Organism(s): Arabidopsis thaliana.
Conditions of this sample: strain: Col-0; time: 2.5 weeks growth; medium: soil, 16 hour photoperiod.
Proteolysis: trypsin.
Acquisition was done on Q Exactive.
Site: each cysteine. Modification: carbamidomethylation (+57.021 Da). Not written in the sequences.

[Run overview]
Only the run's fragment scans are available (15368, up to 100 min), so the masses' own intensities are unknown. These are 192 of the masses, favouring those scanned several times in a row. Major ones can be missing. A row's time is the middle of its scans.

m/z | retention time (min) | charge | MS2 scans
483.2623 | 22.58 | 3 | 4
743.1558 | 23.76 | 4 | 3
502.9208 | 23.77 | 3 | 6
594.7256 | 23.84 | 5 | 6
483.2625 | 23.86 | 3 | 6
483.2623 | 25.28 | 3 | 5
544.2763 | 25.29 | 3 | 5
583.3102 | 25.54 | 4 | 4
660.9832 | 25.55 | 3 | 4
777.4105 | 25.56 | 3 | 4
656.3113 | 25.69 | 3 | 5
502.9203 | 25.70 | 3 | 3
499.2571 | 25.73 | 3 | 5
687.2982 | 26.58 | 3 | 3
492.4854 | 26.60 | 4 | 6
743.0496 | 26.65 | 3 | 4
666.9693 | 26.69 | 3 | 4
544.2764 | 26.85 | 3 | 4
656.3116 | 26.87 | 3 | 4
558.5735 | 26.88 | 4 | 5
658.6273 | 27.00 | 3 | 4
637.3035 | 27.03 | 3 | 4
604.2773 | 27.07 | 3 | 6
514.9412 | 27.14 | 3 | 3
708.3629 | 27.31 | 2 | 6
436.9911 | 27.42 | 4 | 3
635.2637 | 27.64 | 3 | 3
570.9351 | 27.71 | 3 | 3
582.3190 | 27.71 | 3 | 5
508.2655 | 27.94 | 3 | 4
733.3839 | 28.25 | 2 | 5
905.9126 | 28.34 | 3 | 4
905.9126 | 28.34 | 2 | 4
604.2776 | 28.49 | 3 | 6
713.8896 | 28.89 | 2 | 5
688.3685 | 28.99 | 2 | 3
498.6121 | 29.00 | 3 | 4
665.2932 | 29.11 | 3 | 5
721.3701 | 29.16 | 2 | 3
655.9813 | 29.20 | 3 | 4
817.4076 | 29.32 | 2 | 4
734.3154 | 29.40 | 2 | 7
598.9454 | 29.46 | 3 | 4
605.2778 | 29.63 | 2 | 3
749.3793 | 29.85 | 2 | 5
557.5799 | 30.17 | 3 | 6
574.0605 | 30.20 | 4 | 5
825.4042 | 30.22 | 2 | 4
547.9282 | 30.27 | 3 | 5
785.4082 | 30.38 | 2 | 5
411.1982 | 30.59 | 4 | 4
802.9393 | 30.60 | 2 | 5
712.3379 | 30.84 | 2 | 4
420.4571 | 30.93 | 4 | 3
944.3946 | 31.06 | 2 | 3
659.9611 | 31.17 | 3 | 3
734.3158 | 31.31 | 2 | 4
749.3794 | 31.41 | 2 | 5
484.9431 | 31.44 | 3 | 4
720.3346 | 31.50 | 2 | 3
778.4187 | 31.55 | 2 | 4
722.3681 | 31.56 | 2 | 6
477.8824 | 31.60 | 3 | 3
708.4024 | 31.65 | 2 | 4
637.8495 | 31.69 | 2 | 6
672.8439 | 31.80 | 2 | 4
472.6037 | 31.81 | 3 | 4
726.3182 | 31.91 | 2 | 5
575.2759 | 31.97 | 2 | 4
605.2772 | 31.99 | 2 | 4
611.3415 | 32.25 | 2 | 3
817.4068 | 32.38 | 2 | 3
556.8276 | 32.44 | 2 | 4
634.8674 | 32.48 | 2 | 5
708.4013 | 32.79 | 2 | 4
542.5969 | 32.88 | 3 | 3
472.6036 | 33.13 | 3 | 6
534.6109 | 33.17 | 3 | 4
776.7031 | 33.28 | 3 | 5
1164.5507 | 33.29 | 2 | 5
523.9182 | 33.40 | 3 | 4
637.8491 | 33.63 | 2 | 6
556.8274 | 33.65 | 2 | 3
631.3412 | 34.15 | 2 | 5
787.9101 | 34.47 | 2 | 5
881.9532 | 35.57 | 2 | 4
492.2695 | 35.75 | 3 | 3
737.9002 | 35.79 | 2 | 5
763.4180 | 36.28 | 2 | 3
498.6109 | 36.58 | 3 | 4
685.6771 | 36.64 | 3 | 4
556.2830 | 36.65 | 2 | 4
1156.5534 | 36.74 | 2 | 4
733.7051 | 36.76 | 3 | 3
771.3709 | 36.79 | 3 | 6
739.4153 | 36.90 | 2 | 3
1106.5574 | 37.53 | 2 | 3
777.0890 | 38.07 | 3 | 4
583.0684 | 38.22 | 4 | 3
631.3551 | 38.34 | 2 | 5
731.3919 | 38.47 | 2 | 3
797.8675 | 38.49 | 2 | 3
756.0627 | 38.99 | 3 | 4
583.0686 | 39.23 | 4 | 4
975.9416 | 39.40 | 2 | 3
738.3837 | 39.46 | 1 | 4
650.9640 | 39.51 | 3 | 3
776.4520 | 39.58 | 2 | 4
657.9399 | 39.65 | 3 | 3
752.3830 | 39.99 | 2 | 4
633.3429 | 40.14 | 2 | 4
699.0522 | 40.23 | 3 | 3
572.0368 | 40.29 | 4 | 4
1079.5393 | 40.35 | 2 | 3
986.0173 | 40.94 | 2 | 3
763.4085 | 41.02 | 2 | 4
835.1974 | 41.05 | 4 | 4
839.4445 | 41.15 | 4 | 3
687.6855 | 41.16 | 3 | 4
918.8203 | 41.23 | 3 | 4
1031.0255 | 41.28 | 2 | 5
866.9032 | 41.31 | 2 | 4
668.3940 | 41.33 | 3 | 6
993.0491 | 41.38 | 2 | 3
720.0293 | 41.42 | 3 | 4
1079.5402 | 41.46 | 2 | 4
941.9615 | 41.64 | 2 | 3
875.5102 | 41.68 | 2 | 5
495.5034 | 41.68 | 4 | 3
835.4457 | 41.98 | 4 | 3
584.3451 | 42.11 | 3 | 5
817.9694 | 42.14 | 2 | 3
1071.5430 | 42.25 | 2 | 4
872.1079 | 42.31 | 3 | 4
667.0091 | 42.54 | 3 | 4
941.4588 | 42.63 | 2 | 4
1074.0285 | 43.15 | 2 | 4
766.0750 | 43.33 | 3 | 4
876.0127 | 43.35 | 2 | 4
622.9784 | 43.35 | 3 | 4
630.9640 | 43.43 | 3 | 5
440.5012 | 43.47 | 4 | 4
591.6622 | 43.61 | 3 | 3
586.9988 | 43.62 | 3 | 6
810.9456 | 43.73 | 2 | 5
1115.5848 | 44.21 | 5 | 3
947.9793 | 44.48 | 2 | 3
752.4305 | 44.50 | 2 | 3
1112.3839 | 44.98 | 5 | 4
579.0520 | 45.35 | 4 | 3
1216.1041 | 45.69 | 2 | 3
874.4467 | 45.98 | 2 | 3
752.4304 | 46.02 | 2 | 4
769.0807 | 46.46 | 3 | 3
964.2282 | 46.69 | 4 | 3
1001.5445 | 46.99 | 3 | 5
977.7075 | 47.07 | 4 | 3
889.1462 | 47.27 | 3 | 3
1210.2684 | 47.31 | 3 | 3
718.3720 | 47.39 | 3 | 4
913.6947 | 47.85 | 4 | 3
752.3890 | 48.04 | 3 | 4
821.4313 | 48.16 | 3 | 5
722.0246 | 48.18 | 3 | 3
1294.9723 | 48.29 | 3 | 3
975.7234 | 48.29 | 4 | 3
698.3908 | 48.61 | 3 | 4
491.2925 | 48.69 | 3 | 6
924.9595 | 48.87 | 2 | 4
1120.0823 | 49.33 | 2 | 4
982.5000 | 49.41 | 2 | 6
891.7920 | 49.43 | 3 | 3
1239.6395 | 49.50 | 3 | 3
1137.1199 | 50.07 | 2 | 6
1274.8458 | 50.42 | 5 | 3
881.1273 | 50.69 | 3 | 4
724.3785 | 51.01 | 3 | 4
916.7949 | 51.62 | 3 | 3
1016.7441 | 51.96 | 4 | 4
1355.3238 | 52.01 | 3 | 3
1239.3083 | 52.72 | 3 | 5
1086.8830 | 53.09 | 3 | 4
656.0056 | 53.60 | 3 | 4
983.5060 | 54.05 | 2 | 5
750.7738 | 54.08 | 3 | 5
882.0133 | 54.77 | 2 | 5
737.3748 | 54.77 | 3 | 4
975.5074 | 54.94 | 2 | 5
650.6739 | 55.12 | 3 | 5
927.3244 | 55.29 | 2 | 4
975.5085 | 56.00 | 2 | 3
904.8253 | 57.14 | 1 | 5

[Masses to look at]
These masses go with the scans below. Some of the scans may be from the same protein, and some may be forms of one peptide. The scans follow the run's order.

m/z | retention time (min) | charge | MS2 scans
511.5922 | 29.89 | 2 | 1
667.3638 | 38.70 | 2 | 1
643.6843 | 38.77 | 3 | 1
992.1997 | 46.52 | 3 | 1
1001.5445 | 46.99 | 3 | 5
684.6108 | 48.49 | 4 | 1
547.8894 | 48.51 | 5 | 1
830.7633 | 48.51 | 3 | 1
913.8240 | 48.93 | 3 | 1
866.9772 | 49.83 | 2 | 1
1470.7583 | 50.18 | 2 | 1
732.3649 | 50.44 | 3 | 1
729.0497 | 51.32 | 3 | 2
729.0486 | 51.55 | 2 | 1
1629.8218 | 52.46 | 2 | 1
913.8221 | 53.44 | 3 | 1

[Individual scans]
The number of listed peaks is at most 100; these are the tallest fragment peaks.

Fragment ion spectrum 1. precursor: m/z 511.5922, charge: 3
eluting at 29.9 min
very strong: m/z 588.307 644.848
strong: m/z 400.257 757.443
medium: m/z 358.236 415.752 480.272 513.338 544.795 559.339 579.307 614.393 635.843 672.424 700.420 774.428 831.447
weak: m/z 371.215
Putative peptide: DELSEEDRLTVAR (firm)
Marked peaks:
358.24,y6++
415.75,y7++
480.27,y8++
544.80,y9++
588.31,y10++
644.85,y11++
579.31,y10-H2O++
635.84,y11-H2O++

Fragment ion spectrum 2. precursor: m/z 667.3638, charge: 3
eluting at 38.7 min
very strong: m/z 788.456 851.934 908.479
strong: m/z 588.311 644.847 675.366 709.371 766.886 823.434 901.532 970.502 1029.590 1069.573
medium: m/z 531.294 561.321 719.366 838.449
Putative peptide: AILGLDELSEEDRLTVAR (good)
Marked peaks:
588.31,y10++
644.85,y11++
709.37,y12++
766.89,y13++
823.43,y14++
851.93,y15++
908.48,y16++

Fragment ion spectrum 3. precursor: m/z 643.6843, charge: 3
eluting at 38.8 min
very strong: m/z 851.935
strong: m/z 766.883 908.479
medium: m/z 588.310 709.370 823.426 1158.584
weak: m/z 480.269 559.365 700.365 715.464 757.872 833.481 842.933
Compared with scan 2, this peptide measures about 71.04 Da lighter. Shared peaks include that scan's y10++, y12++, y13++, y14++, y15++ and y16++.
Putative peptide: ILGLDELSEEDRLTVAR (firm)
Marked peaks:
715.46,y6
480.27,y8++
588.31,y10++
709.37,y12++
766.88,y13++
823.43,y14++
851.94,y15++
908.48,y16++
1158.58,y10-NH3
700.37,y12-H2O++
757.87,y13-H2O++
842.93,y15-H2O++

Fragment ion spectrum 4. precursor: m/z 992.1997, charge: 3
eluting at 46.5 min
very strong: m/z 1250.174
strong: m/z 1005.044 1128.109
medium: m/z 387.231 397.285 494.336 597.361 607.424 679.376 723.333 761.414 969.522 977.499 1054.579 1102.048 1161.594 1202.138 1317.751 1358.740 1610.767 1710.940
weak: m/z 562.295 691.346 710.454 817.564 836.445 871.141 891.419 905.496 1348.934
Putative peptide: FLSQPFFVAEVFTGSPGKYVGLAE[+14.0157]TIR (speculative); alternatively FLSQPFFVAEVFTGSPGK[+14.0157]YVGLAETIR (speculative)
Positional isomers that this scan does not fully resolve.
Marked peaks for the first candidate:
387.23,y7++
1317.75,y12
969.52,y18++
1005.04,y19++
1054.58,y20++
1128.11,y21++
1250.17,y23++
691.35,int. PFFVAE

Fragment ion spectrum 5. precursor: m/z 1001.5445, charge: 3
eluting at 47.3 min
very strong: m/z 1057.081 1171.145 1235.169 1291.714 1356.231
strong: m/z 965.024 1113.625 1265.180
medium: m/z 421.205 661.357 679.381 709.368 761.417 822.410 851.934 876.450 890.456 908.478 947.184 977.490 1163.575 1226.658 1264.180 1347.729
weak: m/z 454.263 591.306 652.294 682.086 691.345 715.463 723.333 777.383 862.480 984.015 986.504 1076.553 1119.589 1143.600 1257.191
Relative to scan 2, this peptide measures about 1002.54 Da heavier. Recurring here: that scan's y12++, y15++ and y16++.
Putative peptide: YKELQDIIAILGLDELSEEDRLTVAR (good)
Marked peaks:
715.46,y6
709.37,y12++
851.93,y15++
908.48,y16++
965.02,y17++
1057.08,y19++
1113.63,y20++
1171.15,y21++
1235.17,y22++
1291.71,y23++
1356.23,y24++
947.18,y25+++
421.21,b3
777.38,b6
890.46,b7
679.38,b12++
1226.66,y22-NH3++
1347.73,y24-NH3++
986.50,b8-NH3

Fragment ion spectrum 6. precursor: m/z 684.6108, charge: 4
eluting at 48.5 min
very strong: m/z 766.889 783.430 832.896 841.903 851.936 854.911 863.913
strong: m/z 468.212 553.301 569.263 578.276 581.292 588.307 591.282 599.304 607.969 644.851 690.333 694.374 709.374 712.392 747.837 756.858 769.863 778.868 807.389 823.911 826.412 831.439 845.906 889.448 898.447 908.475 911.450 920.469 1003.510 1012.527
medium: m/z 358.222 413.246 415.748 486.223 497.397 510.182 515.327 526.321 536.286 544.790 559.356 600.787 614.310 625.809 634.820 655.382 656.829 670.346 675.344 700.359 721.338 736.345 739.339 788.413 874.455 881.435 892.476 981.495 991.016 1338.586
Compared with scan 2, the neutral mass is about 735.34 Da heavier. Recurring here: scan 2's y10++, y11++ and y12++.
Putative peptide: ELQDIIAILGLDELSEEDRLTVAR plus an aluminium ion in place of three protons (+23.958 Da), site not determined (good)
Marked peaks:
559.36,y5
415.75,y7++
544.79,y9++
588.31,y10++
644.85,y11++
709.37,y12++
778.87,y13++
863.91,y15++
920.47,y16++
1012.53,y18++
675.34,y18+++
486.22,b4
599.30,b5
712.39,b6
783.43,b7
536.29,y9-NH3++
700.36,y12-H2O++
769.86,y13-H2O++
826.41,y14-H2O++
854.91,y15-H2O++
911.45,y16-H2O++
1003.51,y18-H2O++
468.21,b4-H2O
581.29,b5-H2O
694.37,b6-H2O

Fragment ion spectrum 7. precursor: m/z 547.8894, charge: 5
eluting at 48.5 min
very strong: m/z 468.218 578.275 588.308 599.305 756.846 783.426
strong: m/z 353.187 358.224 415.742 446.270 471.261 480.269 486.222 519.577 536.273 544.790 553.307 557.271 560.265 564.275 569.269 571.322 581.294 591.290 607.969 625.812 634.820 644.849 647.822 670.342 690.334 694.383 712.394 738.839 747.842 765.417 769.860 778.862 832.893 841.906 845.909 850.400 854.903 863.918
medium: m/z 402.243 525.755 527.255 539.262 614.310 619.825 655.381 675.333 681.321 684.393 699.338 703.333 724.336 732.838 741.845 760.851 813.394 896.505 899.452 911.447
The same neutral mass as scan 6, at another charge and at about the same time. Shared peaks include that scan's b6, b7, y7++, y9++, y10++, y11++, y13++ and y15++.
Putative peptide: ELQDIIAILGLDELSEEDRLTVAR with an aluminium ion in place of three protons (+23.958 Da); the site is not settled (good)
Marked peaks:
446.27,y4
415.74,y7++
480.27,y8++
544.79,y9++
588.31,y10++
644.85,y11++
778.86,y13++
519.58,y13+++
557.27,y14+++
863.92,y15++
486.22,b4
599.31,b5
712.39,b6
783.43,b7
896.51,b8
471.26,y8-H2O++
536.27,y9-NH3++
769.86,y13-H2O++
854.90,y15-H2O++
911.45,y16-H2O++
353.19,b3-H2O
468.22,b4-H2O
581.29,b5-H2O
694.38,b6-H2O
765.42,b7-H2O
684.39,a6

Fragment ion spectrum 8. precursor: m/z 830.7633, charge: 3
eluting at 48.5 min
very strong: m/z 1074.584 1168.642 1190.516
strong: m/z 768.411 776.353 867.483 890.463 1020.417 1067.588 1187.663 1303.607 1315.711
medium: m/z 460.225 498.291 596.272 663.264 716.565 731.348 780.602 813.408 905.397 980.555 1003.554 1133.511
Putative peptide: YKELQDIIAILGLDELS[+27.9949]EEDR (good)
Marked peaks:
663.26,y5
776.35,y6
905.40,y7
1020.42,y8
1133.51,y9
1190.52,y10
1303.61,y11
890.46,b7
1003.55,b8
1074.58,b9
1187.66,b10

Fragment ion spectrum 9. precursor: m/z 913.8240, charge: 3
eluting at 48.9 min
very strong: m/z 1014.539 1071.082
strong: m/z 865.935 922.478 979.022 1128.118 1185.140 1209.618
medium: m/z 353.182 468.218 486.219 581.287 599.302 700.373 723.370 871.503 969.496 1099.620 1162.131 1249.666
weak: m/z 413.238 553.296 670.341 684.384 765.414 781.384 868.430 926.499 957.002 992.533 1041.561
Putative peptide: ELQDIIAILGLDELS[+27.9949]EEDRLTVAR (speculative); alternatively ELQDIIAILGLDELSEEDRLT[+27.9949]VAR (speculative)
Positional isomers that this scan does not fully resolve.
Marked peaks for the first candidate:
723.37,y12++
865.94,y15++
922.48,y16++
979.02,y17++
1014.54,y18++
1071.08,y19++
1185.14,y21++
486.22,b4
599.30,b5
353.18,b3-H2O
765.41,b7-H2O

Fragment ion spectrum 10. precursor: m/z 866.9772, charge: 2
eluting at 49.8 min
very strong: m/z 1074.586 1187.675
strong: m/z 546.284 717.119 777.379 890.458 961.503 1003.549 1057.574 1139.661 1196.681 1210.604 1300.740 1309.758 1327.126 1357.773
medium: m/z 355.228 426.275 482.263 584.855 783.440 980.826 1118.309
Compared with scan 8, the neutral mass is about 757.33 Da lighter. Shared peaks include scan 8's b7, b8, b9 and b10. Moved by the same mass: that scan's y11 to 546.28 (y5 here).
Putative peptide: YKELQDIIAILGLDE (firm)
Marked peaks:
546.28,y5
777.38,b6
890.46,b7
1003.55,b8
1074.59,b9
1187.68,b10
1300.74,b11
1357.77,b12
1057.57,b9-NH3

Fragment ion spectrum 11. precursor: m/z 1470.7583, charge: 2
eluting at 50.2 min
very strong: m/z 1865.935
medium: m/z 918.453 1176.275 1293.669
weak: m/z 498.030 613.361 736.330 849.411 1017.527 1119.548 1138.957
Putative peptide: LILSGEFDSLPEQAFYLVGNIDEATAK (tentative)
Marked peaks:
918.45,y9
1017.53,y10
1293.67,y12
1865.94,y17
613.36,b6
736.33,int. PEQAFY

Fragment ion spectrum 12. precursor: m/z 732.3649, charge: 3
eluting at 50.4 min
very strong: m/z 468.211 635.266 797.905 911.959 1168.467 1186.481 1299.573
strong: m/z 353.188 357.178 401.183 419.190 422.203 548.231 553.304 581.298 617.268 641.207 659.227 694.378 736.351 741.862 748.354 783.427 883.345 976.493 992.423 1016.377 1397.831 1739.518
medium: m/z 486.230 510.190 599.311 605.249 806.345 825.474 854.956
Putative peptide: ELQDIIAILGLDELSEEDR with an aluminium ion in place of three protons (+23.958 Da) (unlocalised) (good)
Marked peaks:
419.19,y3
548.23,y4
635.27,y5
748.35,y6
1016.38,y8
1186.48,y10
1299.57,y11
599.31,b5
783.43,b7
401.18,y3-H2O
1168.47,y10-H2O
353.19,b3-H2O
468.21,b4-H2O
581.30,b5-H2O
694.38,b6-H2O
357.18,int. LQD

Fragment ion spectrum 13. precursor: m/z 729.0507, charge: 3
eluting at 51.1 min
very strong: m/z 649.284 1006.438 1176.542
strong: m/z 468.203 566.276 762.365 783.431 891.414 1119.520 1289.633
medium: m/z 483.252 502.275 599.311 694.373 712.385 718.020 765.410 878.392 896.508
Putative peptide: ELQDIIAILGLDELSE[+14.0157]EDR (speculative); alternatively ELQDIIAILGLDELSEE[+14.0157]DR (speculative); alternatively ELQDIIAILGLDELSEED[+14.0157]R (speculative)
Positional isomers that this scan does not fully resolve.
Marked peaks for the first candidate:
649.28,y5
762.37,y6
891.41,y7
1006.44,y8
1119.52,y9
1176.54,y10
1289.63,y11
599.31,b5
712.39,b6
783.43,b7
896.51,b8
468.20,b4-H2O
694.37,b6-H2O
765.41,b7-H2O

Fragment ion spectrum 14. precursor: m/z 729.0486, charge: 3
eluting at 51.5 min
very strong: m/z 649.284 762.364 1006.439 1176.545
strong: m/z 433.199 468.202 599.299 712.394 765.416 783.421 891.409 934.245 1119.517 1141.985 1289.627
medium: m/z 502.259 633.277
Putative peptide: ELQDIIAILGLDELSEE[+14.0157]DR (tentative); alternatively ELQDIIAILGLDELSEED[+14.0157]R (speculative); alternatively ELQDIIAILGLDELSE[+14.0157]EDR (speculative); alternatively ELQDIIAILGLDELSEEDR[+14.0157] (speculative)
Positional isomers that this scan does not fully resolve.
Marked peaks for the first candidate:
433.20,y3
649.28,y5
762.36,y6
891.41,y7
1006.44,y8
1119.52,y9
1176.55,y10
1289.63,y11
599.30,b5
712.39,b6
783.42,b7
468.20,b4-H2O
765.42,b7-H2O

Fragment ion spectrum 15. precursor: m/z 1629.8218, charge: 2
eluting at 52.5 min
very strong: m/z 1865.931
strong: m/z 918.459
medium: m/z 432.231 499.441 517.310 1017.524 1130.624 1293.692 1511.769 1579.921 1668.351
Putative peptide: GFNLILSGEFDSLPEQAFYLVGNIDEATAK (tentative)
Marked peaks:
918.46,y9
1017.52,y10
1130.62,y11
1293.69,y12
1511.77,y14
1865.93,y17
432.23,b4

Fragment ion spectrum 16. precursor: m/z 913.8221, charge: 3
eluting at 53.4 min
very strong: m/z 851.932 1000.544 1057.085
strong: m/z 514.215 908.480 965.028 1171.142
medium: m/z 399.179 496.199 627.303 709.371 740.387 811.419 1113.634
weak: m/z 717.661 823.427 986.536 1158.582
Putative peptide: [+27.9949]-ELQDIIAILGLDELSEEDRLTVAR (tentative)
Marked peaks:
709.37,y12++
823.43,y14++
851.93,y15++
908.48,y16++
965.03,y17++
1000.54,y18++
1057.09,y19++
1113.63,y20++
1171.14,y21++
514.22,b4
627.30,b5
740.39,b6
811.42,b7
1158.58,y10-NH3

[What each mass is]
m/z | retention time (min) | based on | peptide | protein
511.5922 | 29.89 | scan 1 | DELSEEDRLTVAR | atpB
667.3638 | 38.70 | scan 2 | AILGLDELSEEDRLTVAR | atpB
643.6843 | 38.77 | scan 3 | ILGLDELSEEDRLTVAR | atpB
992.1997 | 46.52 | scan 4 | FLSQPFFVAEVFTGSPGKYVGLAE[+14.0157]TIR (only a guess) | atpB, if the peptide is right
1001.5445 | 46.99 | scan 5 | YKELQDIIAILGLDELSEEDRLTVAR | atpB
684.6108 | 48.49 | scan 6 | ELQDIIAILGLDELSEEDRLTVAR with an aluminium ion in place of three protons (+23.958 Da); the site is not settled | atpB
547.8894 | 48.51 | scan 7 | ELQDIIAILGLDELSEEDRLTVAR with an aluminium ion in place of three protons (+23.958 Da); the site is not settled | atpB
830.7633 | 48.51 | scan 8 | YKELQDIIAILGLDELS[+27.9949]EEDR | atpB
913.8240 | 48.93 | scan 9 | ELQDIIAILGLDELS[+27.9949]EEDRLTVAR (only a guess) | atpB, if the peptide is right
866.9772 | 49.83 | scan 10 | YKELQDIIAILGLDE | atpB
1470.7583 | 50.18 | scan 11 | LILSGEFDSLPEQAFYLVGNIDEATAK (uncertain) | atpB, if the peptide is right
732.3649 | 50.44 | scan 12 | ELQDIIAILGLDELSEEDR with an aluminium ion in place of three protons (+23.958 Da) (unlocalised) | atpB
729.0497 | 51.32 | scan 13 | ELQDIIAILGLDELSE[+14.0157]EDR (site uncertain) | atpB
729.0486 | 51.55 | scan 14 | ELQDIIAILGLDELSEE[+14.0157]DR (site uncertain) | atpB
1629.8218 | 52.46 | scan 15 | GFNLILSGEFDSLPEQAFYLVGNIDEATAK (uncertain) | atpB, if the peptide is right
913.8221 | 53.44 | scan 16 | [+27.9949]-ELQDIIAILGLDELSEEDRLTVAR (only a guess) | atpB, if the peptide is right

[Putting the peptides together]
- Scans 1, 2, 3, 5, 6, 7, 8, 10, 12, 13 and 14: 8 peptides of ATP synthase subunit beta, chloroplastic (atpB, P19366). These scans cover residues 398-423 of its 498 residues. Scans 4, 9, 11, 15 and 16 may belong here too.